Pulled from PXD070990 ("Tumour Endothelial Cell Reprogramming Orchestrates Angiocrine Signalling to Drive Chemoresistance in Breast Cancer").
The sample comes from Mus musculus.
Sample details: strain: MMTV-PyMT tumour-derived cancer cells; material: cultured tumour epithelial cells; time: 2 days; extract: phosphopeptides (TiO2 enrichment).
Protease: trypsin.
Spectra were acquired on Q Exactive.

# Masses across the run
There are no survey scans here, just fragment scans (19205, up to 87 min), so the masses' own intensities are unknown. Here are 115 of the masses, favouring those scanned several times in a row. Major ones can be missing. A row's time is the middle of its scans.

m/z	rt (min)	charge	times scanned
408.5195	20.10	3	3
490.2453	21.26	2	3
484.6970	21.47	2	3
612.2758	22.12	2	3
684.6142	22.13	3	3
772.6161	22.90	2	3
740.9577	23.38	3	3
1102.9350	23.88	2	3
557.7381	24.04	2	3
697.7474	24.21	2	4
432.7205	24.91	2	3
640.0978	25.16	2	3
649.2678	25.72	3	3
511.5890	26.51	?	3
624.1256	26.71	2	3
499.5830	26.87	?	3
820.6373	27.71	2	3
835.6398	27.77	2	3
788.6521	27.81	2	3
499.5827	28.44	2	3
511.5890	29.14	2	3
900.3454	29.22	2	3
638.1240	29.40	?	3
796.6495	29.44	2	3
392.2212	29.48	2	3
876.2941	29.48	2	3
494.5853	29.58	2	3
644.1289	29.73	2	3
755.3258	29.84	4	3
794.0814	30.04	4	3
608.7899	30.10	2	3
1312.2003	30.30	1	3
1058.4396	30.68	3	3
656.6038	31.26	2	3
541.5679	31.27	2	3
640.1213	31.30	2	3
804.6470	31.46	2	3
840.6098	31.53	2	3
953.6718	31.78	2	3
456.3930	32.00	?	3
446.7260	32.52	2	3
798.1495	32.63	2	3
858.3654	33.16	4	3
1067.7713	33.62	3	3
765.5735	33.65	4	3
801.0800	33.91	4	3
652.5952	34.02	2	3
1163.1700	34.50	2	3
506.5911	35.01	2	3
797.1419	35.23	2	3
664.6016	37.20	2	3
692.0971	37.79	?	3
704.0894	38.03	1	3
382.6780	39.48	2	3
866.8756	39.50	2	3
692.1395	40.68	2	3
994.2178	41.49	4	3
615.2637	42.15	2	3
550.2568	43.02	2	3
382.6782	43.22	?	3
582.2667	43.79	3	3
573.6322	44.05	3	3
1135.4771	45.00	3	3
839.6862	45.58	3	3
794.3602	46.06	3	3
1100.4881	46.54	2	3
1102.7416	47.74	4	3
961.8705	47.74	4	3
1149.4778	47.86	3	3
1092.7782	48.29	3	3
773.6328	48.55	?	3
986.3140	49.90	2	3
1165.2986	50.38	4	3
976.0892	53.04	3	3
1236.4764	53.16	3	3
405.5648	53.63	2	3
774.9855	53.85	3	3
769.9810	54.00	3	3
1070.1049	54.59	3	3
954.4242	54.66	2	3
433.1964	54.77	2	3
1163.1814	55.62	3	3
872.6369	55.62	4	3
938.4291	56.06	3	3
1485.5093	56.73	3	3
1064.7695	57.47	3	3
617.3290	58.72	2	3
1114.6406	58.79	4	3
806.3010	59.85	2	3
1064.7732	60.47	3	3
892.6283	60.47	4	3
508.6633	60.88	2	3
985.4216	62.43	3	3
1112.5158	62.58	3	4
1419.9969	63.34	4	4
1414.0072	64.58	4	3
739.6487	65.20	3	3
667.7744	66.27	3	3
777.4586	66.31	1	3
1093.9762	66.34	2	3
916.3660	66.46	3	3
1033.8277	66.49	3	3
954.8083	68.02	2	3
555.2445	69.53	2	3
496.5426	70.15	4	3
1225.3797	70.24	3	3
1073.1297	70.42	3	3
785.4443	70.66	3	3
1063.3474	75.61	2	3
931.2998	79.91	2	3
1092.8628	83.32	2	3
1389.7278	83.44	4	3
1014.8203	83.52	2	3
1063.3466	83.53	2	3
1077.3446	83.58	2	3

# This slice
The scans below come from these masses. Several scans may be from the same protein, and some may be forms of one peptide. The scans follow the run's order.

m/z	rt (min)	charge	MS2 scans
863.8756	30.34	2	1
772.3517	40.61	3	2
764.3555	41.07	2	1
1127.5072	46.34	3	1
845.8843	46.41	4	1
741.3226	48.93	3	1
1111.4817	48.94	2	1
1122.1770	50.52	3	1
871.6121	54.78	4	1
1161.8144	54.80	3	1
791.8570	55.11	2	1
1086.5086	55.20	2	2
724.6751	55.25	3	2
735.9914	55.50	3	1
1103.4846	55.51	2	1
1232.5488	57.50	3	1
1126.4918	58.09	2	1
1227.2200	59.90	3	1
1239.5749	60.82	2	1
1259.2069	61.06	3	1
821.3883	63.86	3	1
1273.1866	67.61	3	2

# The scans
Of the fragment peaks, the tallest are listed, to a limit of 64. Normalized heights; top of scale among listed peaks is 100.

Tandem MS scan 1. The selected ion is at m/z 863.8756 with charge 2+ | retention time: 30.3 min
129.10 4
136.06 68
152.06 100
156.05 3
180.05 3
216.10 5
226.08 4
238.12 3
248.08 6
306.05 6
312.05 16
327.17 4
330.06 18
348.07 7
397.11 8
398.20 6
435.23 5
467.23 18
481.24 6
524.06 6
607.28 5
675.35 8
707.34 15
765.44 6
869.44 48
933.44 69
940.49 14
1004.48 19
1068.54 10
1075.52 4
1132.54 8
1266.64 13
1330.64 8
Possible sequences:
  NTT[Phospho]PTGAAPPAGM[Oxidation]TSTR - probable
Protein: Microtubule-associated protein 4 (Map4, P27546)
Fragment matches:
129.10 4 ?
136.06 68 ?
152.06 100 ?
156.05 3 ?
180.05 3 ?
216.10 5 b2
226.08 4 ?
238.12 3 ?
248.08 6 ?
306.05 6 ?
312.05 16 ?
327.17 4 internal PTGA
330.06 18 ?
348.07 7 ?
397.11 8 b3
398.20 6 internal PTGAA
435.23 5 ?
467.23 18 y9(2+)
481.24 6 ?
524.06 6 ?
607.28 5 ?
675.35 8 y7-64
707.34 15 y15-98(2+)
765.44 6 ?
869.44 48 y9-64
933.44 69 y9
940.49 14 y10-64
1004.48 19 y10
1068.54 10 y12-64
1075.52 4 y11
1132.54 8 y12
1266.64 13 y14-64
1330.64 8 y14

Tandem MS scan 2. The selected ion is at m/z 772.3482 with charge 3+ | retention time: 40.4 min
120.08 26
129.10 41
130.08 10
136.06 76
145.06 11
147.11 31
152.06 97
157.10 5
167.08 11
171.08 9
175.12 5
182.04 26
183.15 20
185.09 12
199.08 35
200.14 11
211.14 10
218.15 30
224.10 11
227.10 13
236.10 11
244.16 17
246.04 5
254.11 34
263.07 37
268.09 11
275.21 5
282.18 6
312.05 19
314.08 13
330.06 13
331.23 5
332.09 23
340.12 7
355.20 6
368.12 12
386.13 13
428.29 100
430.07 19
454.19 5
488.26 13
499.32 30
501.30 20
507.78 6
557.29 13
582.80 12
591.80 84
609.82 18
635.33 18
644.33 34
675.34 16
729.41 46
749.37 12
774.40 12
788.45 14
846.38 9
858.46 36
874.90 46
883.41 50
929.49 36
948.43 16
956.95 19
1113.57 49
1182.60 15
Possible sequences:
  EEVTSVKDM[Oxidation]S[Phospho]PSAETEAPLAK - possible
  EEVT[Phospho]SVKDM[Oxidation]SPSAETEAPLAK - unlikely
  EEVTS[Phospho]VKDM[Oxidation]SPSAETEAPLAK - unlikely
The doubt is over which residue is modified.
Protein: Microtubule-associated protein 4 (Map4, P27546)
Fragment matches (top candidate):
120.08 26 ?
129.10 41 y1-18
130.08 10 y1-17
136.06 76 ?
145.06 11 ?
147.11 31 y1
152.06 97 ?
157.10 5 ?
167.08 11 ?
171.08 9 ?
175.12 5 ?
182.04 26 ?
183.15 20 ?
185.09 12 ?
199.08 35 ?
200.14 11 y2-18
211.14 10 ?
218.15 30 y2
224.10 11 ?
227.10 13 ?
236.10 11 ?
244.16 17 ?
246.04 5 ?
254.11 34 ?
263.07 37 ?
268.09 11 ?
275.21 5 ?
282.18 6 internal APL
312.05 19 ?
314.08 13 ?
330.06 13 ?
331.23 5 y3
332.09 23 ?
340.12 7 ?
355.20 6 ?
368.12 12 ?
386.13 13 ?
428.29 100 y4
430.07 19 internal DM[Oxidation]S[Phospho]
454.19 5 ?
488.26 13 ?
499.32 30 y5
501.30 20 ?
507.78 6 ?
557.29 13 y11(2+)
582.80 12 ?
591.80 84 y12-98(2+)
609.82 18 ?
635.33 18 ?
644.33 34 ?
675.34 16 ?
729.41 46 y7
749.37 12 ?
774.40 12 ?
788.45 14 ?
846.38 9 ?
858.46 36 y8
874.90 46 ?
883.41 50 ?
929.49 36 y9
948.43 16 ?
956.95 19 ?
1113.57 49 y11
1182.60 15 y12-98

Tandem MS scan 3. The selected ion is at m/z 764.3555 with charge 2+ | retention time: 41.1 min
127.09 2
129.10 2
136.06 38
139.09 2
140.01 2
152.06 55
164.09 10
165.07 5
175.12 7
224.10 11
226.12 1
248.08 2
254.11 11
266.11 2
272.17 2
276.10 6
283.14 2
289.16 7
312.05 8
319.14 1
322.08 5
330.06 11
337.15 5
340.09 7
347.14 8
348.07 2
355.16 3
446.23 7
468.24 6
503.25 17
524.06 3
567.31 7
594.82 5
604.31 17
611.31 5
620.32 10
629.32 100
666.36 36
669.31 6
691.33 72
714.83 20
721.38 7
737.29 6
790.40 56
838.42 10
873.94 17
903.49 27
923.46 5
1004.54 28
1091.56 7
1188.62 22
Possible sequences:
  ATS[Phospho]PSTLVSTGPSSR - confident
Protein: Microtubule-associated protein 4 (Map4, P27546)
Fragment matches:
127.09 2 ?
129.10 2 ?
136.06 38 ?
139.09 2 ?
140.01 2 ?
152.06 55 ?
164.09 10 ?
165.07 5 ?
175.12 7 y1
224.10 11 ?
226.12 1 ?
248.08 2 ?
254.11 11 ?
266.11 2 ?
272.17 2 ?
276.10 6 ?
283.14 2 ?
289.16 7 ?
312.05 8 ?
319.14 1 ?
322.08 5 b3-18
330.06 11 ?
337.15 5 ?
340.09 7 b3
347.14 8 ?
348.07 2 ?
355.16 3 ?
446.23 7 y4
468.24 6 ?
503.25 17 y5
524.06 3 ?
567.31 7 ?
594.82 5 y12(2+)
604.31 17 y6
611.31 5 ?
620.32 10 ?
629.32 100 y13-98(2+)
666.36 36 ?
669.31 6 y13-18(2+)
691.33 72 y7
714.83 20 ?
721.38 7 ?
737.29 6 ?
790.40 56 y8
838.42 10 ?
873.94 17 ?
903.49 27 y9
923.46 5 ?
1004.54 28 y10
1091.56 7 y11
1188.62 22 y12

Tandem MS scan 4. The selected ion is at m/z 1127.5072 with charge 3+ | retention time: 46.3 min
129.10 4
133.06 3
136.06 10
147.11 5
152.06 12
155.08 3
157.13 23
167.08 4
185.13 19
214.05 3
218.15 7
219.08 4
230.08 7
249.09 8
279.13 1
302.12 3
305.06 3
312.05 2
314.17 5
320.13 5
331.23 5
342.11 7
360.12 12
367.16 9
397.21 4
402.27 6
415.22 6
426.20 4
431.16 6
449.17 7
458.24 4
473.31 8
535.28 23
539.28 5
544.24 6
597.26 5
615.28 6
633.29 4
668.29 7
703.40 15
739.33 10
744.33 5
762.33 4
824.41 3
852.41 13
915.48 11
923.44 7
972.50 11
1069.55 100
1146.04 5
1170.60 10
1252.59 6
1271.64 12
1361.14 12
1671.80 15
Possible sequences:
  ALETM[Oxidation]AEQTTDVVHS[Phospho]PSTDTTPGPDTEAALAK - likely
  ALETM[Oxidation]AEQT[Phospho]TDVVHSPSTDTTPGPDTEAALAK - unlikely
  ALETM[Oxidation]AEQTT[Phospho]DVVHSPSTDTTPGPDTEAALAK - unlikely
The doubt is over which residue is modified.
Protein: Microtubule-associated protein 4 (Map4, P27546)
Fragment matches (top candidate):
129.10 4 y1-18
133.06 3 ?
136.06 10 ?
147.11 5 y1
152.06 12 ?
155.08 3 internal PG
157.13 23 a2
167.08 4 ?
185.13 19 b2
214.05 3 ?
218.15 7 y2
219.08 4 internal M[Oxidation]A
230.08 7 ?
249.09 8 internal TM[Oxidation]
279.13 1 ?
302.12 3 internal TM[Oxidation]A-18
305.06 3 internal HS[Phospho]
312.05 2 ?
314.17 5 b3
320.13 5 internal TM[Oxidation]A
331.23 5 y3
342.11 7 ?
360.12 12 ?
367.16 9 internal PGPD
397.21 4 b4-18
402.27 6 y4
415.22 6 b4
426.20 4 ?
431.16 6 ?
449.17 7 internal ETM[Oxidation]A
458.24 4 y9(2+)
473.31 8 y5
535.28 23 y11(2+)
539.28 5 ?
544.24 6 b5-18
597.26 5 ?
615.28 6 b6-18
633.29 4 b6
668.29 7 ?
703.40 15 y7
739.33 10 ?
744.33 5 b7-18
762.33 4 b7
824.41 3 ?
852.41 13 ?
915.48 11 y9
923.44 7 ?
972.50 11 y10
1069.55 100 y11
1146.04 5 ?
1170.60 10 y12
1252.59 6 ?
1271.64 12 y13
1361.14 12 y27-98(2+)
1671.80 15 y17

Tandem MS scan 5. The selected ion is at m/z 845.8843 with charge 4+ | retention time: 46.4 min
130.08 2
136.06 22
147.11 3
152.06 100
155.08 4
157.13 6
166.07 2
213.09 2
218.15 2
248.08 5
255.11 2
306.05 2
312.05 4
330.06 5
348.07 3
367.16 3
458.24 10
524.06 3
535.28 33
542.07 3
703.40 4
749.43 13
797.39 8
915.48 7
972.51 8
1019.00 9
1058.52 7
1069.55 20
Possible sequences:
  ALETM[Oxidation]AEQTTDVVHS[Phospho]PSTDTTPGPDTEAALAK - unlikely
  ALETM[Oxidation]AEQTTDVVHSPS[Phospho]TDTTPGPDTEAALAK - unlikely
The doubt is over which residue is modified.
Protein: Microtubule-associated protein 4 (Map4, P27546), if the peptide is right
Fragment matches (top candidate):
130.08 2 y1-17
136.06 22 ?
147.11 3 y1
152.06 100 ?
155.08 4 ?
157.13 6 a2
166.07 2 ?
213.09 2 ?
218.15 2 y2
248.08 5 ?
255.11 2 ?
306.05 2 ?
312.05 4 ?
330.06 5 ?
348.07 3 ?
367.16 3 internal PGPD
458.24 10 y9(2+)
524.06 3 ?
535.28 33 y11(2+)
542.07 3 ?
703.40 4 y7
749.43 13 ?
797.39 8 ?
915.48 7 y9
972.51 8 y10
1019.00 9 ?
1058.52 7 ?
1069.55 20 y11

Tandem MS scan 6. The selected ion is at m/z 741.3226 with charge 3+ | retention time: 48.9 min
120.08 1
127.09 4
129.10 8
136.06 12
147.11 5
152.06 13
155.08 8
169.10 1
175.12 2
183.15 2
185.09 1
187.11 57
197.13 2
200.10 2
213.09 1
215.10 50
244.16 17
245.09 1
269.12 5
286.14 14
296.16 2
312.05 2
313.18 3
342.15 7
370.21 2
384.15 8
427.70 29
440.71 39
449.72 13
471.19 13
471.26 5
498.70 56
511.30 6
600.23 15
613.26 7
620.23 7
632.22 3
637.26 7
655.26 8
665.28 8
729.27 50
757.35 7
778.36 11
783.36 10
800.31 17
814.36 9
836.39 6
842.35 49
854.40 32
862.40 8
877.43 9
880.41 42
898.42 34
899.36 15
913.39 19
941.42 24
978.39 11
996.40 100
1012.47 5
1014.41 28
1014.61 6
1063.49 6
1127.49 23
Possible sequences:
  DVAPPM[Oxidation]EEEIVPGNDTTS[Phospho]PK - probable
  DVAPPM[Oxidation]EEEIVPGNDTT[Phospho]SPK - unlikely
The doubt is over which residue is modified.
Protein: Microtubule-associated protein 4 (Map4, P27546)
Fragment matches (top candidate):
120.08 1 ?
127.09 4 internal PG-28
129.10 8 y1-18
136.06 12 ?
147.11 5 y1
152.06 13 ?
155.08 8 internal PG
169.10 1 internal AP
175.12 2 ?
183.15 2 ?
185.09 1 ?
187.11 57 a2
197.13 2 internal VP
200.10 2 ?
213.09 1 ?
215.10 50 b2
244.16 17 y2
245.09 1 internal PM[Oxidation]
269.12 5 internal PGN
286.14 14 b3
296.16 2 ?
312.05 2 ?
313.18 3 y3-98
342.15 7 internal PPM[Oxidation]
370.21 2 ?
384.15 8 internal PGND
427.70 29 ?
440.71 39 ?
449.72 13 y9-98(2+)
471.19 13 internal PPM[Oxidation]E
471.26 5 ?
498.70 56 y9(2+)
511.30 6 ?
600.23 15 internal PPM[Oxidation]EE
613.26 7 y5
620.23 7 ?
632.22 3 internal PM[Oxidation]EEE
637.26 7 ?
655.26 8 ?
665.28 8 ?
729.27 50 internal PPM[Oxidation]EEE
757.35 7 ?
778.36 11 ?
783.36 10 ?
800.31 17 ?
814.36 9 ?
836.39 6 ?
842.35 49 ?
854.40 32 ?
862.40 8 ?
877.43 9 ?
880.41 42 ?
898.42 34 y9-98
899.36 15 ?
913.39 19 ?
941.42 24 ?
978.39 11 y9-18
996.40 100 y9
1012.47 5 ?
1014.41 28 b9
1014.61 6 ?
1063.49 6 b10-64
1127.49 23 b10

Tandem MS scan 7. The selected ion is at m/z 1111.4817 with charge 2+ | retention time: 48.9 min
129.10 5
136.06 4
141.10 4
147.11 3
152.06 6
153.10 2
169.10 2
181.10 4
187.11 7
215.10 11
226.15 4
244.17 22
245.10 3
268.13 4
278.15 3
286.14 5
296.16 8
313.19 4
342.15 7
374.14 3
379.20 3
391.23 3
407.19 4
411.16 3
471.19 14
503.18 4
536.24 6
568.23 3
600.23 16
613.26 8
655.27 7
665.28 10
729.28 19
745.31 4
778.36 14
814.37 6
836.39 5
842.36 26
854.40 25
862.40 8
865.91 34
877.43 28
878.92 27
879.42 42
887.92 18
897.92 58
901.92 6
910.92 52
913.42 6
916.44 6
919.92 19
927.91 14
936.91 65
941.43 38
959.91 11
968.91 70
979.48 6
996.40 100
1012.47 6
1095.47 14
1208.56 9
The same neutral mass as scan 6, at another charge and at about the same time. Recurring here: scan 6's b2, b3, y1, y2, y5 and y9.
Possible sequences:
  DVAPPM[Oxidation]EEEIVPGNDTTS[Phospho]PK - probable
Protein: Microtubule-associated protein 4 (Map4, P27546)
Fragment matches:
129.10 5 y1-18
136.06 4 ?
141.10 4 ?
147.11 3 y1
152.06 6 ?
153.10 2 ?
169.10 2 ?
181.10 4 ?
187.11 7 a2
215.10 11 b2
226.15 4 y2-18
244.17 22 y2
245.10 3 ?
268.13 4 b3-18
278.15 3 ?
286.14 5 b3
296.16 8 ?
313.19 4 y3-98
342.15 7 internal PPM[Oxidation]
374.14 3 internal PM[Oxidation]E
379.20 3 ?
391.23 3 ?
407.19 4 ?
411.16 3 y3
471.19 14 internal PPM[Oxidation]E
503.18 4 internal PM[Oxidation]EE
536.24 6 ?
568.23 3 ?
600.23 16 internal PPM[Oxidation]EE
613.26 8 y5
655.27 7 ?
665.28 10 ?
729.28 19 internal PPM[Oxidation]EEE
745.31 4 internal PM[Oxidation]EEEI
778.36 14 ?
814.37 6 ?
836.39 5 ?
842.36 26 ?
854.40 25 ?
862.40 8 ?
865.91 34 ?
877.43 28 ?
878.92 27 ?
879.42 42 ?
887.92 18 ?
897.92 58 ?
901.92 6 ?
910.92 52 ?
913.42 6 ?
916.44 6 ?
919.92 19 y17-98(2+)
927.91 14 ?
936.91 65 y17-64(2+)
941.43 38 ?
959.91 11 y17-18(2+)
968.91 70 y17(2+)
979.48 6 ?
996.40 100 y9
1012.47 6 ?
1095.47 14 y10
1208.56 9 y11

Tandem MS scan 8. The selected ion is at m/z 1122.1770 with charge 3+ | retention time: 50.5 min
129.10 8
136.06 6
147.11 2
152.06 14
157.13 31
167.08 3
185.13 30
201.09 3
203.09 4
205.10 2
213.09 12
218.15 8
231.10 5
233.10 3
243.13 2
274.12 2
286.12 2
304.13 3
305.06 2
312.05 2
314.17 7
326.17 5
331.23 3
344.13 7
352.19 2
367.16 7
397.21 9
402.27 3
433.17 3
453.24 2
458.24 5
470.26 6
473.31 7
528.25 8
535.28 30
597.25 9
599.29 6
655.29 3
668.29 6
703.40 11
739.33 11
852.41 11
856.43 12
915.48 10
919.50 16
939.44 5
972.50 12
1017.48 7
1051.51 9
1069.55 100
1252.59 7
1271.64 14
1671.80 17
Possible sequences:
  ALETMAEQTTDVVHS[Phospho]PSTDTTPGPDTEAALAK - likely
Protein: Microtubule-associated protein 4 (Map4, P27546), if the peptide is right
Fragment matches:
129.10 8 y1-18
136.06 6 ?
147.11 2 y1
152.06 14 ?
157.13 31 a2
167.08 3 ?
185.13 30 b2
201.09 3 internal AE
203.09 4 ?
205.10 2 internal TM-28
213.09 12 internal PD
218.15 8 y2
231.10 5 internal ET
233.10 3 internal TM
243.13 2 internal LE
274.12 2 ?
286.12 2 internal TMA-18
304.13 3 internal TMA
305.06 2 internal HS[Phospho]
312.05 2 ?
314.17 7 b3
326.17 5 ?
331.23 3 y3
344.13 7 ?
352.19 2 ?
367.16 7 internal PGPD
397.21 9 b4-18
402.27 3 y4
433.17 3 internal ETMA
453.24 2 ?
458.24 5 y9(2+)
470.26 6 ?
473.31 7 y5
528.25 8 b5-18
535.28 30 y11(2+)
597.25 9 internal PGPDTE
599.29 6 b6-18
655.29 3 ?
668.29 6 ?
703.40 11 y7
739.33 11 ?
852.41 11 ?
856.43 12 ?
915.48 10 y9
919.50 16 ?
939.44 5 y19-98(2+)
972.50 12 y10
1017.48 7 ?
1051.51 9 ?
1069.55 100 y11
1252.59 7 ?
1271.64 14 y13
1671.80 17 y17

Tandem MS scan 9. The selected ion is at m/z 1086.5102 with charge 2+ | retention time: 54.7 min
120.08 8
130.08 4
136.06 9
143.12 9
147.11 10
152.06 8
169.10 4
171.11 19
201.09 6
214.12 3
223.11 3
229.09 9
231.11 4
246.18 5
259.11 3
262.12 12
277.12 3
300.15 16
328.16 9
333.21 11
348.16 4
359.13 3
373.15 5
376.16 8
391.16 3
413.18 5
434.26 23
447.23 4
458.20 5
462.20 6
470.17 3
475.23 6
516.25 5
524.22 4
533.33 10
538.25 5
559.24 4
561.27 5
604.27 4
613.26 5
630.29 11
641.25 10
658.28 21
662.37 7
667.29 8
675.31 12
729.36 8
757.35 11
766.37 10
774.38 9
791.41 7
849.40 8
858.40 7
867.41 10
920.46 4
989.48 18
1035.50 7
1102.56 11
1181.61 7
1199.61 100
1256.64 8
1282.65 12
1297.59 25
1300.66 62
Possible sequences:
  VAEFNNVTPLS[Phospho]EEEVTSVK - confident
Protein: Microtubule-associated protein 4 (Map4, P27546)
Fragment matches:
120.08 8 immonium F
130.08 4 y1-17
136.06 9 ?
143.12 9 a2
147.11 10 y1
152.06 8 ?
169.10 4 ?
171.11 19 b2
201.09 6 internal AE
214.12 3 internal NV
223.11 3 ?
229.09 9 internal NN
231.11 4 ?
246.18 5 y2
259.11 3 internal EF-18
262.12 12 internal FN
277.12 3 internal EF
300.15 16 b3
328.16 9 internal NNV
333.21 11 y3
348.16 4 internal AEF
359.13 3 ?
373.15 5 internal EFN-18
376.16 8 internal FNN
391.16 3 internal EFN
413.18 5 ?
434.26 23 y4
447.23 4 ?
458.20 5 ?
462.20 6 internal AEFN
470.17 3 ?
475.23 6 internal FNNV
516.25 5 ?
524.22 4 ?
533.33 10 y5
538.25 5 ?
559.24 4 ?
561.27 5 b5
604.27 4 ?
613.26 5 ?
630.29 11 ?
641.25 10 ?
658.28 21 b6-17
662.37 7 y6
667.29 8 ?
675.31 12 b6
729.36 8 ?
757.35 11 b7-17
766.37 10 ?
774.38 9 b7
791.41 7 y7
849.40 8 ?
858.40 7 b8-17
867.41 10 ?
920.46 4 y8
989.48 18 y9-98
1035.50 7 ?
1102.56 11 y10-98
1181.61 7 ?
1199.61 100 y11-98
1256.64 8 ?
1282.65 12 ?
1297.59 25 y11
1300.66 62 y12-98

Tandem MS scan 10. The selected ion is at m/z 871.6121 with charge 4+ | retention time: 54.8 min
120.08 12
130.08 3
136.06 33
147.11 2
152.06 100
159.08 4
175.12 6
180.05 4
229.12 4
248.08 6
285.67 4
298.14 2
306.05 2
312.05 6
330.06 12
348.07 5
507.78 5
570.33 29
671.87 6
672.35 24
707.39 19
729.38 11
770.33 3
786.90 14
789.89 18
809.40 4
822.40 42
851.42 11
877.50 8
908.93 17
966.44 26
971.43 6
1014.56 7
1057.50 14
Possible sequences:
  GTFS[Phospho]DQELDAQS[Phospho]LDDEDDSLQHAVHPALNR - likely
  GT[Phospho]FSDQELDAQS[Phospho]LDDEDDSLQHAVHPALNR - unlikely
The doubt is over which residue is modified.
Protein: SLAIN motif-containing protein 2 (Slain2, Q8CI08)
Fragment matches (top candidate):
120.08 12 immonium F
130.08 3 ?
136.06 33 ?
147.11 2 ?
152.06 100 ?
159.08 4 b2
175.12 6 y1
180.05 4 ?
229.12 4 internal LD
248.08 6 ?
285.67 4 y5(2+)
298.14 2 ?
306.05 2 ?
312.05 6 ?
330.06 12 ?
348.07 5 ?
507.78 5 y9(2+)
570.33 29 y5
671.87 6 y12(2+)
672.35 24 ?
707.39 19 y6
729.38 11 y13(2+)
770.33 3 ?
786.90 14 y14(2+)
789.89 18 ?
809.40 4 ?
822.40 42 ?
851.42 11 y15(2+)
877.50 8 y8
908.93 17 y16(2+)
966.44 26 y17(2+)
971.43 6 ?
1014.56 7 y9
1057.50 14 y19-98(2+)

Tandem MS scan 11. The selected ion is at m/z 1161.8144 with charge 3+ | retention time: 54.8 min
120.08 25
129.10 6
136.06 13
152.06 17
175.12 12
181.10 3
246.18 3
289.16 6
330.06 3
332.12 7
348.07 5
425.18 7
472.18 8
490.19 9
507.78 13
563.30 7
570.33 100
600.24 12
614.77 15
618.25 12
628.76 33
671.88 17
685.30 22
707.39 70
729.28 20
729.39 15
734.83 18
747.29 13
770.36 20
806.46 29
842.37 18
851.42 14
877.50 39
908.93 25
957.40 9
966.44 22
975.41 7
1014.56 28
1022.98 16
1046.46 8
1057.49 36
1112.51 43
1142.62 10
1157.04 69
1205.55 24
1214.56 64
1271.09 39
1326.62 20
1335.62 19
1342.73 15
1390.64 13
Possible sequences:
  GTFS[Phospho]DQELDAQS[Phospho]LDDEDDSLQHAVHPALNR - likely
  GT[Phospho]FSDQELDAQS[Phospho]LDDEDDSLQHAVHPALNR - unlikely
The doubt is over which residue is modified.
Protein: SLAIN motif-containing protein 2 (Slain2, Q8CI08)
Fragment matches (top candidate):
120.08 25 immonium F
129.10 6 ?
136.06 13 ?
152.06 17 ?
175.12 12 y1
181.10 3 ?
246.18 3 ?
289.16 6 y2
330.06 3 ?
332.12 7 ?
348.07 5 ?
425.18 7 ?
472.18 8 ?
490.19 9 b5-98
507.78 13 y9(2+)
563.30 7 y10-17(2+)
570.33 100 y5
600.24 12 ?
614.77 15 ?
618.25 12 b6-98
628.76 33 ?
671.88 17 y12(2+)
685.30 22 ?
707.39 70 y6
729.28 20 ?
729.39 15 y13(2+)
734.83 18 ?
747.29 13 b7-98
770.36 20 ?
806.46 29 y7
842.37 18 ?
851.42 14 y15(2+)
877.50 39 y8
908.93 25 y16(2+)
957.40 9 ?
966.44 22 y17(2+)
975.41 7 b9-98
1014.56 28 y9
1022.98 16 y18(2+)
1046.46 8 ?
1057.49 36 y19-98(2+)
1112.51 43 ?
1142.62 10 y10
1157.04 69 y21-98(2+)
1205.55 24 ?
1214.56 64 y22-98(2+)
1271.09 39 y23-98(2+)
1326.62 20 ?
1335.62 19 y24-98(2+)
1342.73 15 y12
1390.64 13 ?

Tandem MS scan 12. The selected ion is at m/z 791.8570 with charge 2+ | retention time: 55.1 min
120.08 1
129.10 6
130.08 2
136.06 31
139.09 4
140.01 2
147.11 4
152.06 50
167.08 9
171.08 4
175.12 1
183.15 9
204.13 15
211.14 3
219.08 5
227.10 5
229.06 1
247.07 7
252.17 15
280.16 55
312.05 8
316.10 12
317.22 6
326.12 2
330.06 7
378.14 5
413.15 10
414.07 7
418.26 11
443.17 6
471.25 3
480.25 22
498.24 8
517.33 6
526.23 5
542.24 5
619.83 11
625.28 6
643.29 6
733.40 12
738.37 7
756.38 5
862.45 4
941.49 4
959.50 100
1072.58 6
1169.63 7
Possible sequences:
  DMS[Phospho]PLPESEVTLGK - confident
Protein: Microtubule-associated protein 4 (Map4, P27546)
Fragment matches:
120.08 1 ?
129.10 6 y1-18
130.08 2 y1-17
136.06 31 ?
139.09 4 ?
140.01 2 ?
147.11 4 y1
152.06 50 ?
167.08 9 ?
171.08 4 ?
175.12 1 ?
183.15 9 internal PL-28
204.13 15 y2
211.14 3 internal PL
219.08 5 a2
227.10 5 internal PE
229.06 1 b2-18
247.07 7 b2
252.17 15 ?
280.16 55 ?
312.05 8 ?
316.10 12 b3-98
317.22 6 y3
326.12 2 ?
330.06 7 ?
378.14 5 internal S[Phospho]PL
413.15 10 b4-98
414.07 7 b3
418.26 11 y4
443.17 6 internal PESE
471.25 3 y9-18(2+)
480.25 22 y9(2+)
498.24 8 ?
517.33 6 y5
526.23 5 b5-98
542.24 5 internal PESEV
619.83 11 y12-98(2+)
625.28 6 ?
643.29 6 internal PESEVT
733.40 12 y7
738.37 7 ?
756.38 5 ?
862.45 4 y8
941.49 4 y9-18
959.50 100 y9
1072.58 6 y10
1169.63 7 y11

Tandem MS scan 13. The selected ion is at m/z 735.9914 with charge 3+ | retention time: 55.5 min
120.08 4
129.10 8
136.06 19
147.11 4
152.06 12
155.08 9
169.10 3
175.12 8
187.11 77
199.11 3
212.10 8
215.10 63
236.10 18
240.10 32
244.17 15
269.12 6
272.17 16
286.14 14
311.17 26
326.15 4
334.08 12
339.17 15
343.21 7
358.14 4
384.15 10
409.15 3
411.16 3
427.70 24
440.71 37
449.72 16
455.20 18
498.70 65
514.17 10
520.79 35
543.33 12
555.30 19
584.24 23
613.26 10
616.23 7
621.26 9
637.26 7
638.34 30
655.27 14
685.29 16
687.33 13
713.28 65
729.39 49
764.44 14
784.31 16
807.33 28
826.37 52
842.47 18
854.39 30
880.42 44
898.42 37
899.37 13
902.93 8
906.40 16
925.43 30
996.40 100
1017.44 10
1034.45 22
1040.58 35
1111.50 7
Compared with scan 6, this peptide measures about 15.99 Da lighter. Shared peaks include that scan's b2, b3, y1, y2, y5, y9 and y9(2+). Moved by the same mass: that scan's b10 to 1111.50.
Possible sequences:
  DVAPPMEEEIVPGNDTTS[Phospho]PK - probable
Protein: Microtubule-associated protein 4 (Map4, P27546)
Fragment matches:
120.08 4 ?
129.10 8 y1-18
136.06 19 ?
147.11 4 y1
152.06 12 ?
155.08 9 ?
169.10 3 ?
175.12 8 ?
187.11 77 a2
199.11 3 ?
212.10 8 ?
215.10 63 b2
236.10 18 ?
240.10 32 ?
244.17 15 y2
269.12 6 internal PGN
272.17 16 ?
286.14 14 b3
311.17 26 ?
326.15 4 internal PPM
334.08 12 ?
339.17 15 ?
343.21 7 ?
358.14 4 internal PME
384.15 10 internal PGND
409.15 3 ?
411.16 3 y3
427.70 24 ?
440.71 37 ?
449.72 16 y9-98(2+)
455.20 18 internal PPME
498.70 65 y9(2+)
514.17 10 ?
520.79 35 ?
543.33 12 ?
555.30 19 ?
584.24 23 internal PPMEE
613.26 10 y5
616.23 7 internal PMEEE
621.26 9 ?
637.26 7 ?
638.34 30 ?
655.27 14 ?
685.29 16 ?
687.33 13 ?
713.28 65 internal PPMEEE
729.39 49 ?
764.44 14 ?
784.31 16 ?
807.33 28 ?
826.37 52 ?
842.47 18 ?
854.39 30 ?
880.42 44 ?
898.42 37 y9-98
899.37 13 ?
902.93 8 ?
906.40 16 ?
925.43 30 ?
996.40 100 y9
1017.44 10 ?
1034.45 22 ?
1040.58 35 ?
1111.50 7 b10

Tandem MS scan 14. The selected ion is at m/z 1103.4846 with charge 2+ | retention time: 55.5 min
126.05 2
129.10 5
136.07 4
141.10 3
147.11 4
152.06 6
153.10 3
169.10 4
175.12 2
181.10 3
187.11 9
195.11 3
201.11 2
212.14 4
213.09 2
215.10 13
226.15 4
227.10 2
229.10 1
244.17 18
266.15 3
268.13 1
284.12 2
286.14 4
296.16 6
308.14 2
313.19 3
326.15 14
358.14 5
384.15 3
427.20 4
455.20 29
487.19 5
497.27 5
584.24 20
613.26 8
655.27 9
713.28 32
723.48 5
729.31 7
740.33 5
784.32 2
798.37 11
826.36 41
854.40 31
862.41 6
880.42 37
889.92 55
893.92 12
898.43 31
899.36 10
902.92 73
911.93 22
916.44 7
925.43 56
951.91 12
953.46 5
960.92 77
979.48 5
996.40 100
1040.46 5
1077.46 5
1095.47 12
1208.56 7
Same neutral mass as scan 13, at another charge and at about the same time. Recurring here: that scan's b2, b3, y1, y2, y5 and y9.
Possible sequences:
  DVAPPMEEEIVPGNDTTS[Phospho]PK - probable
  DVAPPMEEEIVPGNDTT[Phospho]SPK - unlikely
The doubt is over which residue is modified.
Protein: Microtubule-associated protein 4 (Map4, P27546)
Fragment matches (top candidate):
126.05 2 ?
129.10 5 y1-18
136.07 4 ?
141.10 3 ?
147.11 4 y1
152.06 6 ?
153.10 3 ?
169.10 4 ?
175.12 2 ?
181.10 3 ?
187.11 9 a2
195.11 3 ?
201.11 2 ?
212.14 4 ?
213.09 2 ?
215.10 13 b2
226.15 4 y2-18
227.10 2 ?
229.10 1 ?
244.17 18 y2
266.15 3 internal APP
268.13 1 b3-18
284.12 2 ?
286.14 4 b3
296.16 6 ?
308.14 2 ?
313.19 3 y3-98
326.15 14 internal PPM
358.14 5 internal PME
384.15 3 internal PGND
427.20 4 ?
455.20 29 internal PPME
487.19 5 internal PMEE
497.27 5 ?
584.24 20 internal PPMEE
613.26 8 y5
655.27 9 ?
713.28 32 internal PPMEEE
723.48 5 ?
729.31 7 internal PMEEEI
740.33 5 b7
784.32 2 ?
798.37 11 ?
826.36 41 ?
854.40 31 ?
862.41 6 ?
880.42 37 ?
889.92 55 ?
893.92 12 ?
898.43 31 y9-98
899.36 10 ?
902.92 73 ?
911.93 22 y17-98(2+)
916.44 7 ?
925.43 56 ?
951.91 12 y17-18(2+)
953.46 5 ?
960.92 77 y17(2+)
979.48 5 ?
996.40 100 y9
1040.46 5 ?
1077.46 5 y10-18
1095.47 12 y10
1208.56 7 y11

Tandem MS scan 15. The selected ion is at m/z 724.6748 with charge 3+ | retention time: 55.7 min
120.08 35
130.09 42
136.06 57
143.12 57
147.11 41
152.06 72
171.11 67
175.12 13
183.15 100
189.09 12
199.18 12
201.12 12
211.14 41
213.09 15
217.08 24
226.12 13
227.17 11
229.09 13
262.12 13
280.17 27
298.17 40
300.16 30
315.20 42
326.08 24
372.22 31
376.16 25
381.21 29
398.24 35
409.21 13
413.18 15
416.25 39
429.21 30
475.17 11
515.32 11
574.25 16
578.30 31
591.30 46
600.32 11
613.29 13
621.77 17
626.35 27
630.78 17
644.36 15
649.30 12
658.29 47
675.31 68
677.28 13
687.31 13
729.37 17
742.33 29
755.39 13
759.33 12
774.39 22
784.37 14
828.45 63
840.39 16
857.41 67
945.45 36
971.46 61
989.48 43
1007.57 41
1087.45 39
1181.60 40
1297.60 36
Same neutral mass as scan 9, in a different charge state. A modification may sit on another residue here, which would move the fragments between the two sites. Shared peaks include scan 9's b2, b3, b6, b7, y1 and y11.
Possible sequences:
  VAEFNNVTPLSEEEVTS[Phospho]VK - confident
Protein: Microtubule-associated protein 4 (Map4, P27546)
Fragment matches:
120.08 35 immonium F
130.09 42 y1-17
136.06 57 ?
143.12 57 a2
147.11 41 y1
152.06 72 ?
171.11 67 b2
175.12 13 ?
183.15 100 internal PL-28
189.09 12 internal SE-28
199.18 12 ?
201.12 12 internal VT
211.14 41 internal PL
213.09 15 ?
217.08 24 internal SE
226.12 13 ?
227.17 11 ?
229.09 13 internal NN
262.12 13 internal FN
280.17 27 internal VTP-18
298.17 40 internal VTP
300.16 30 b3
315.20 42 y3-98
326.08 24 ?
372.22 31 ?
376.16 25 ?
381.21 29 ?
398.24 35 ?
409.21 13 ?
413.18 15 y3
416.25 39 y4-98
429.21 30 b4-18
475.17 11 internal SEEE
515.32 11 y5-98
574.25 16 ?
578.30 31 ?
591.30 46 ?
600.32 11 y11-98(2+)
613.29 13 ?
621.77 17 ?
626.35 27 ?
630.78 17 ?
644.36 15 y6-98
649.30 12 y11(2+)
658.29 47 b6-17
675.31 68 b6
677.28 13 ?
687.31 13 ?
729.37 17 ?
742.33 29 ?
755.39 13 ?
759.33 12 ?
774.39 22 b7
784.37 14 ?
828.45 63 ?
840.39 16 ?
857.41 67 b8-18
945.45 36 ?
971.46 61 ?
989.48 43 y9-98
1007.57 41 ?
1087.45 39 y9
1181.60 40 ?
1297.60 36 y11

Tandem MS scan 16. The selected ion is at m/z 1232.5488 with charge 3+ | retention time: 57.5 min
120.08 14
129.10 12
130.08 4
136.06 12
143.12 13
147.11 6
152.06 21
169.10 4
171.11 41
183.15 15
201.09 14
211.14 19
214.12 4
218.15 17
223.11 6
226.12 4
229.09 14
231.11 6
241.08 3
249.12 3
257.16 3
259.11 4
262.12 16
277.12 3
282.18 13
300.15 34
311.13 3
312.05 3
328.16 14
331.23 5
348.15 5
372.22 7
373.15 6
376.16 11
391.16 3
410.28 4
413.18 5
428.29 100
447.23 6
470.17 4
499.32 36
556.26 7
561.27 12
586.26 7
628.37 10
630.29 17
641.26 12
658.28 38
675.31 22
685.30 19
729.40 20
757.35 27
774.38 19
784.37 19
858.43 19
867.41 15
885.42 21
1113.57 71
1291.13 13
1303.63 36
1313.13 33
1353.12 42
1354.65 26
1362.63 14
Compared with scan 9, this peptide measures about 1523.62 Da heavier. Recurring here: that scan's b2, b3, b5, b6, b7 and y1.
Possible sequences:
  VAEFNNVT[Phospho]PLSEEEVTSVKDM[Oxidation]S[Phospho]PSAETEAPLAK - possible
  VAEFNNVTPLSEEEVTS[Phospho]VKDM[Oxidation]S[Phospho]PSAETEAPLAK - unlikely
  VAEFNNVTPLS[Phospho]EEEVTSVKDM[Oxidation]S[Phospho]PSAETEAPLAK - unlikely
  VAEFNNVTPLSEEEVT[Phospho]SVKDM[Oxidation]S[Phospho]PSAETEAPLAK - unlikely
The doubt is over which residue is modified.
Protein: Microtubule-associated protein 4 (Map4, P27546), if the peptide is right
Fragment matches (top candidate):
120.08 14 immonium F
129.10 12 y1-18
130.08 4 y1-17
136.06 12 ?
143.12 13 a2
147.11 6 y1
152.06 21 ?
169.10 4 internal AP
171.11 41 b2
183.15 15 internal PL-28
201.09 14 internal AE
211.14 19 internal PL
214.12 4 internal NV
218.15 17 y2
223.11 6 ?
226.12 4 ?
229.09 14 internal NN
231.11 6 ?
241.08 3 ?
249.12 3 internal EF-28
257.16 3 ?
259.11 4 ?
262.12 16 internal FN
277.12 3 internal EF
282.18 13 internal APL
300.15 34 b3
311.13 3 ?
312.05 3 ?
328.16 14 internal NNV
331.23 5 y3
348.15 5 internal AEF
372.22 7 ?
373.15 6 internal EFN-18
376.16 11 internal FNN
391.16 3 internal EFN
410.28 4 y4-18
413.18 5 ?
428.29 100 y4
447.23 6 b4
470.17 4 ?
499.32 36 y5
556.26 7 internal PLSEE
561.27 12 b5
586.26 7 ?
628.37 10 y6
630.29 17 ?
641.26 12 ?
658.28 38 b6-17
675.31 22 b6
685.30 19 internal PLSEEE
729.40 20 y7
757.35 27 b7-17
774.38 19 b7
784.37 19 ?
858.43 19 ?
867.41 15 ?
885.42 21 ?
1113.57 71 y11
1291.13 13 ?
1303.63 36 ?
1313.13 33 ?
1353.12 42 ?
1354.65 26 ?
1362.63 14 y25-17(2+)

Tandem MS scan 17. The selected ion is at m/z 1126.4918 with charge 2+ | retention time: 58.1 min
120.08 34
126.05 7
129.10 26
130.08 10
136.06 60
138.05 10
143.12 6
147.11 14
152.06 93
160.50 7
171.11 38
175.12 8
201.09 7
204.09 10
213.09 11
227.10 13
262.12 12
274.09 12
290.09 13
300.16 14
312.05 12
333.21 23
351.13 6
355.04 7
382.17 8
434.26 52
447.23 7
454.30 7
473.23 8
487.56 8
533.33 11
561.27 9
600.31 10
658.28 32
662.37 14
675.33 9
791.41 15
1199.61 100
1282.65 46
Compared with scan 9, the neutral mass is about 79.96 Da heavier. Shared peaks include scan 9's b3, b5, y1, y3, y4, y5, y6 and y7.
Possible sequences:
  VAEFNNVT[Phospho]PLS[Phospho]EEEVTSVK - confident
Protein: Microtubule-associated protein 4 (Map4, P27546)
Fragment matches:
120.08 34 immonium F
126.05 7 ?
129.10 26 y1-18
130.08 10 y1-17
136.06 60 ?
138.05 10 ?
143.12 6 a2
147.11 14 y1
152.06 93 ?
160.50 7 ?
171.11 38 b2
175.12 8 ?
201.09 7 internal AE
204.09 10 ?
213.09 11 ?
227.10 13 ?
262.12 12 internal FN
274.09 12 ?
290.09 13 ?
300.16 14 b3
312.05 12 ?
333.21 23 y3
351.13 6 ?
355.04 7 ?
382.17 8 ?
434.26 52 y4
447.23 7 b4
454.30 7 ?
473.23 8 ?
487.56 8 ?
533.33 11 y5
561.27 9 b5
600.31 10 y11-98(2+)
658.28 32 b6-17
662.37 14 y6
675.33 9 ?
791.41 15 y7
1199.61 100 y11-98
1282.65 46 ?

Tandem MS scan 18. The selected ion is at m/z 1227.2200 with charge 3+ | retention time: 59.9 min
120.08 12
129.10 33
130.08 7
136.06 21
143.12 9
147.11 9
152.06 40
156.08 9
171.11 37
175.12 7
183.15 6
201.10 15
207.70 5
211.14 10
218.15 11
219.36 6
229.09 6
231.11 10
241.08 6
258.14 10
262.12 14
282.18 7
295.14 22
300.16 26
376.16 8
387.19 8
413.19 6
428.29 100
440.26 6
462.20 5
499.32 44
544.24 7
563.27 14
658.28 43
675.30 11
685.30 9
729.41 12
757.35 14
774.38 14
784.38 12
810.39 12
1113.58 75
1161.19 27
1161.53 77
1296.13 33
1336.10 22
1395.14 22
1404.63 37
Possible sequences:
  VAEFNNVTPLSEEEVTS[Phospho]VKDMS[Phospho]PSAETEAPLAK - unlikely
  VAEFNNVTPLS[Phospho]EEEVTSVKDMS[Phospho]PSAETEAPLAK - unlikely
  VAEFNNVT[Phospho]PLSEEEVTSVKDMS[Phospho]PSAETEAPLAK - unlikely
  VAEFNNVTPLSEEEVT[Phospho]SVKDMS[Phospho]PSAETEAPLAK - unlikely
The doubt is over which residue is modified.
Protein: Microtubule-associated protein 4 (Map4, P27546), if the peptide is right
Fragment matches (top candidate):
120.08 12 immonium F
129.10 33 y1-18
130.08 7 y1-17
136.06 21 ?
143.12 9 a2
147.11 9 y1
152.06 40 ?
156.08 9 ?
171.11 37 b2
175.12 7 ?
183.15 6 internal PL-28
201.10 15 internal NN-28
207.70 5 ?
211.14 10 internal PL
218.15 11 y2
219.36 6 ?
229.09 6 internal NN
231.11 10 ?
241.08 6 ?
258.14 10 ?
262.12 14 internal FN
282.18 7 internal APL
295.14 22 ?
300.16 26 b3
376.16 8 internal FNN
387.19 8 ?
413.19 6 ?
428.29 100 y4
440.26 6 ?
462.20 5 internal AEFN
499.32 44 y5
544.24 7 b5-17
563.27 14 ?
658.28 43 b6-17
675.30 11 b6
685.30 9 internal PLSEEE
729.41 12 y7
757.35 14 b7-17
774.38 14 b7
784.38 12 ?
810.39 12 ?
1113.58 75 y11
1161.19 27 ?
1161.53 77 ?
1296.13 33 ?
1336.10 22 ?
1395.14 22 ?
1404.63 37 y26-98(2+)

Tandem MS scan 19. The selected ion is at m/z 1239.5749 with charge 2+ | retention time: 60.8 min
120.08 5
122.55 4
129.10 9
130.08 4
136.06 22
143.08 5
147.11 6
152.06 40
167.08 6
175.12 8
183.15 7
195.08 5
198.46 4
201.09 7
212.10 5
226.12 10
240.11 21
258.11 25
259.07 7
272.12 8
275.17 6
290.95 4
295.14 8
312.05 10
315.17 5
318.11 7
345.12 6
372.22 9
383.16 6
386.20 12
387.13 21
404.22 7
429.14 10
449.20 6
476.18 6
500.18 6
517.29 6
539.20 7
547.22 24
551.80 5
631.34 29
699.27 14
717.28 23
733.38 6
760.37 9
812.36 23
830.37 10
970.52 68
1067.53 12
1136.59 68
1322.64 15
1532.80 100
Possible sequences:
  AAEQM[Oxidation]STLPIDAPS[Phospho]PLENLEQK - confident
Protein: Microtubule-associated protein 4 (Map4, P27546)
Fragment matches:
120.08 5 ?
122.55 4 ?
129.10 9 y1-18
130.08 4 y1-17
136.06 22 ?
143.08 5 b2
147.11 6 y1
152.06 40 ?
167.08 6 ?
175.12 8 ?
183.15 7 ?
195.08 5 ?
198.46 4 ?
201.09 7 internal AE
212.10 5 ?
226.12 10 ?
240.11 21 ?
258.11 25 ?
259.07 7 ?
272.12 8 b3
275.17 6 y2
290.95 4 ?
295.14 8 ?
312.05 10 ?
315.17 5 ?
318.11 7 ?
345.12 6 ?
372.22 9 ?
383.16 6 b4-17
386.20 12 y3-18
387.13 21 ?
404.22 7 y3
429.14 10 ?
449.20 6 ?
476.18 6 internal AEQM[Oxidation]
500.18 6 ?
517.29 6 y4
539.20 7 ?
547.22 24 b5
551.80 5 ?
631.34 29 y5
699.27 14 ?
717.28 23 b7-18
733.38 6 ?
760.37 9 y6
812.36 23 ?
830.37 10 b8-18
970.52 68 y8
1067.53 12 ?
1136.59 68 y10-98
1322.64 15 y12-98
1532.80 100 y14-98

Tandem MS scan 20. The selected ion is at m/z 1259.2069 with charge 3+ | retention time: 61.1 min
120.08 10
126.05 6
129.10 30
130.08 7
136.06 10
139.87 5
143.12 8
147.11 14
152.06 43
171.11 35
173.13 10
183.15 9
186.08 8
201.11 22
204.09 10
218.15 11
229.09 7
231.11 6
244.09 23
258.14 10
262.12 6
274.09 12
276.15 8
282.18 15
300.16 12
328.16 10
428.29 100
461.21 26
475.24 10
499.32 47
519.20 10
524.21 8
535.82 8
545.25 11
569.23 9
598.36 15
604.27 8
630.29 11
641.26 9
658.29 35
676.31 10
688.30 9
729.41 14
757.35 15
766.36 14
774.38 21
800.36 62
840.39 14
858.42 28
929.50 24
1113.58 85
Possible sequences:
  VAEFNNVT[Phospho]PLSEEEVTS[Phospho]VKDM[Oxidation]S[Phospho]PSAETEAPLAK - unlikely
  VAEFNNVT[Phospho]PLS[Phospho]EEEVTSVKDM[Oxidation]S[Phospho]PSAETEAPLAK - unlikely
  VAEFNNVTPLS[Phospho]EEEVTS[Phospho]VKDM[Oxidation]S[Phospho]PSAETEAPLAK - unlikely
  VAEFNNVT[Phospho]PLSEEEVT[Phospho]SVKDM[Oxidation]S[Phospho]PSAETEAPLAK - unlikely
The doubt is over which residue is modified.
Protein: Microtubule-associated protein 4 (Map4, P27546), if the peptide is right
Fragment matches (top candidate):
120.08 10 immonium F
126.05 6 ?
129.10 30 y1-18
130.08 7 y1-17
136.06 10 ?
139.87 5 ?
143.12 8 a2
147.11 14 y1
152.06 43 ?
171.11 35 b2
173.13 10 ?
183.15 9 ?
186.08 8 ?
201.11 22 ?
204.09 10 ?
218.15 11 y2
229.09 7 internal NN
231.11 6 ?
244.09 23 ?
258.14 10 ?
262.12 6 internal FN
274.09 12 ?
276.15 8 ?
282.18 15 internal APL
300.16 12 b3
328.16 10 ?
428.29 100 y4
461.21 26 ?
475.24 10 ?
499.32 47 y5
519.20 10 ?
524.21 8 ?
535.82 8 ?
545.25 11 ?
569.23 9 ?
598.36 15 ?
604.27 8 ?
630.29 11 ?
641.26 9 ?
658.29 35 b6-17
676.31 10 ?
688.30 9 ?
729.41 14 y7
757.35 15 b7-17
766.36 14 ?
774.38 21 b7
800.36 62 ?
840.39 14 ?
858.42 28 ?
929.50 24 y9
1113.58 85 y11

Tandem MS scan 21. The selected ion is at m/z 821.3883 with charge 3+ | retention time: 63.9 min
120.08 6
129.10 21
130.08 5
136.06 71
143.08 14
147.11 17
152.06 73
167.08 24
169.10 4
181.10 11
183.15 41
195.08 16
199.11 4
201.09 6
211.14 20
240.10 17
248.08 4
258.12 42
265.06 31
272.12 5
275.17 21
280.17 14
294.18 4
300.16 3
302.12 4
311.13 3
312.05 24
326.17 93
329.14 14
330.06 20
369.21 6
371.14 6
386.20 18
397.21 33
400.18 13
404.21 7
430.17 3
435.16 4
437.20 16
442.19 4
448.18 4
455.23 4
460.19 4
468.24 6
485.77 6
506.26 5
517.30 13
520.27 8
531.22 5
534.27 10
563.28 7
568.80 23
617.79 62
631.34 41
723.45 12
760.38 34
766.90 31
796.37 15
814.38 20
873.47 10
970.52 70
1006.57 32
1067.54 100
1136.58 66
Against scan 19, this peptide measures about 15.99 Da lighter. The peaks in common include that scan's b3, y1, y2, y3, y4, y5, y6 and y8. Moved by the same mass: that scan's b5 to 531.22.
Possible sequences:
  AAEQMSTLPIDAPS[Phospho]PLENLEQK - confident
Protein: Microtubule-associated protein 4 (Map4, P27546)
Fragment matches:
120.08 6 ?
129.10 21 y1-18
130.08 5 y1-17
136.06 71 ?
143.08 14 b2
147.11 17 y1
152.06 73 ?
167.08 24 ?
169.10 4 ?
181.10 11 ?
183.15 41 ?
195.08 16 ?
199.11 4 ?
201.09 6 ?
211.14 20 ?
240.10 17 ?
248.08 4 ?
258.12 42 ?
265.06 31 ?
272.12 5 b3
275.17 21 y2
280.17 14 ?
294.18 4 ?
300.16 3 internal IDA
302.12 4 ?
311.13 3 internal AEQ-18
312.05 24 ?
326.17 93 internal PID
329.14 14 internal AEQ
330.06 20 ?
369.21 6 ?
371.14 6 ?
386.20 18 y3-18
397.21 33 internal PIDA
400.18 13 b4
404.21 7 y3
430.17 3 ?
435.16 4 ?
437.20 16 ?
442.19 4 ?
448.18 4 internal QMST
455.23 4 ?
460.19 4 internal AEQM
468.24 6 ?
485.77 6 y8(2+)
506.26 5 ?
517.30 13 y4
520.27 8 y9-98(2+)
531.22 5 b5
534.27 10 ?
563.28 7 ?
568.80 23 y10-98(2+)
617.79 62 y10(2+)
631.34 41 y5
723.45 12 ?
760.38 34 y6
766.90 31 y14-98(2+)
796.37 15 ?
814.38 20 b8-18
873.47 10 y7
970.52 70 y8
1006.57 32 ?
1067.54 100 ?
1136.58 66 y10-98

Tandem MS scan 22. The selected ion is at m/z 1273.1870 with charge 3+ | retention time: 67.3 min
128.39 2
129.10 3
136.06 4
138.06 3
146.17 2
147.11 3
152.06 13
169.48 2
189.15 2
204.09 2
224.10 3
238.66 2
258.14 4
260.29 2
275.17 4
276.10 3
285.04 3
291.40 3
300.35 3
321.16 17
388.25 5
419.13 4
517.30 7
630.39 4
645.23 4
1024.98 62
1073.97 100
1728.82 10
Possible sequences:
  VENM[Oxidation]DIS[Phospho]DEEDGGALPPGS[Phospho]PEGLEEDEAELELQK - possible
Protein: U4/U6.U5 tri-snRNP-associated protein 1 (Sart1, Q9Z315), if the peptide is right
Fragment matches:
128.39 2 ?
129.10 3 y1-18
136.06 4 ?
138.06 3 ?
146.17 2 ?
147.11 3 y1
152.06 13 ?
169.48 2 ?
189.15 2 ?
204.09 2 ?
224.10 3 ?
238.66 2 ?
258.14 4 y2-17
260.29 2 ?
275.17 4 y2
276.10 3 ?
285.04 3 ?
291.40 3 ?
300.35 3 ?
321.16 17 ?
388.25 5 y3
419.13 4 internal PPGS[Phospho]
517.30 7 y4
630.39 4 ?
645.23 4 ?
1024.98 62 y19-98(2+)
1073.97 100 y19(2+)
1728.82 10 y15

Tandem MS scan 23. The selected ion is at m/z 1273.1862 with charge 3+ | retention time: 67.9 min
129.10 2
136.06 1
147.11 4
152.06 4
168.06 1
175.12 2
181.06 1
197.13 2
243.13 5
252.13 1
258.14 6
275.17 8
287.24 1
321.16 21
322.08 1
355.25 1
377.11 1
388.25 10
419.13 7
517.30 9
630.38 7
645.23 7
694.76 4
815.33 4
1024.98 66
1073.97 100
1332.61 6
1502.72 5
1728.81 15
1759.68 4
Possible sequences:
  VENM[Oxidation]DIS[Phospho]DEEDGGALPPGS[Phospho]PEGLEEDEAELELQK - probable
Protein: U4/U6.U5 tri-snRNP-associated protein 1 (Sart1, Q9Z315)
Fragment matches:
129.10 2 y1-18
136.06 1 ?
147.11 4 y1
152.06 4 ?
168.06 1 ?
175.12 2 ?
181.06 1 ?
197.13 2 ?
243.13 5 internal LE
252.13 1 internal PPG
258.14 6 y2-17
275.17 8 y2
287.24 1 ?
321.16 21 ?
322.08 1 internal PGS[Phospho]
355.25 1 ?
377.11 1 internal NM[Oxidation]D
388.25 10 y3
419.13 7 internal PPGS[Phospho]
517.30 9 y4
630.38 7 y5
645.23 7 internal PPGS[Phospho]PE
694.76 4 ?
815.33 4 ?
1024.98 66 y19-98(2+)
1073.97 100 y19(2+)
1332.61 6 y11
1502.72 5 y13
1728.81 15 y15
1759.68 4 ?

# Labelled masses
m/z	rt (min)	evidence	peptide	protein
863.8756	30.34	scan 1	NTT[Phospho]PTGAAPPAGM[Oxidation]TSTR	Map4
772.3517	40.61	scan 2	EEVTSVKDM[Oxidation]S[Phospho]PSAETEAPLAK (site uncertain)	Map4
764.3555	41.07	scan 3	ATS[Phospho]PSTLVSTGPSSR	Map4
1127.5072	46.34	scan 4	ALETM[Oxidation]AEQTTDVVHS[Phospho]PSTDTTPGPDTEAALAK (site uncertain)	Map4
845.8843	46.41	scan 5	ALETM[Oxidation]AEQTTDVVHS[Phospho]PSTDTTPGPDTEAALAK (only a guess)	Map4, if the peptide is right
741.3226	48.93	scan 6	DVAPPM[Oxidation]EEEIVPGNDTTS[Phospho]PK (site uncertain)	Map4
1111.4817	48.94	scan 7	DVAPPM[Oxidation]EEEIVPGNDTTS[Phospho]PK	Map4
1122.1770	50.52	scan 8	ALETMAEQTTDVVHS[Phospho]PSTDTTPGPDTEAALAK (uncertain)	Map4, if the peptide is right
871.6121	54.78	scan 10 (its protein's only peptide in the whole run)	GTFS[Phospho]DQELDAQS[Phospho]LDDEDDSLQHAVHPALNR (site uncertain)	Slain2 (rests on one peptide)
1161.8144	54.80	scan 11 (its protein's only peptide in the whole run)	GTFS[Phospho]DQELDAQS[Phospho]LDDEDDSLQHAVHPALNR (site uncertain)	Slain2 (rests on one peptide)
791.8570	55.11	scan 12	DMS[Phospho]PLPESEVTLGK	Map4
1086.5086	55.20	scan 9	VAEFNNVTPLS[Phospho]EEEVTSVK	Map4
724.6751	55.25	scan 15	VAEFNNVTPLSEEEVTS[Phospho]VK	Map4
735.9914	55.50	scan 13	DVAPPMEEEIVPGNDTTS[Phospho]PK	Map4
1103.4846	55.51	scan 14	DVAPPMEEEIVPGNDTTS[Phospho]PK (site uncertain)	Map4
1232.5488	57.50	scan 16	VAEFNNVT[Phospho]PLSEEEVTSVKDM[Oxidation]S[Phospho]PSAETEAPLAK (uncertain)	Map4, if the peptide is right
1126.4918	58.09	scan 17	VAEFNNVT[Phospho]PLS[Phospho]EEEVTSVK	Map4
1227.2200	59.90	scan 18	VAEFNNVTPLSEEEVTS[Phospho]VKDMS[Phospho]PSAETEAPLAK (only a guess)	Map4, if the peptide is right
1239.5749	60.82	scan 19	AAEQM[Oxidation]STLPIDAPS[Phospho]PLENLEQK	Map4
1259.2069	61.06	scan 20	VAEFNNVT[Phospho]PLSEEEVTS[Phospho]VKDM[Oxidation]S[Phospho]PSAETEAPLAK (only a guess)	Map4, if the peptide is right
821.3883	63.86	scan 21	AAEQMSTLPIDAPS[Phospho]PLENLEQK	Map4
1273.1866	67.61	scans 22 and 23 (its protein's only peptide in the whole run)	VENM[Oxidation]DIS[Phospho]DEEDGGALPPGS[Phospho]PEGLEEDEAELELQK	Sart1 (rests on one peptide)

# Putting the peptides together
- Scans 1, 2, 3, 4, 6, 7, 9, 12, 13, 14, 15, 17, 19 and 21: 8 peptides of Microtubule-associated protein 4 (Map4, P27546). These scans cover residues 240-271, 328-347, 473-486, 496-528, 604-625, 783-797 and 845-861 of its 1125 residues. Scans 5, 8, 16, 18 and 20 may belong here too.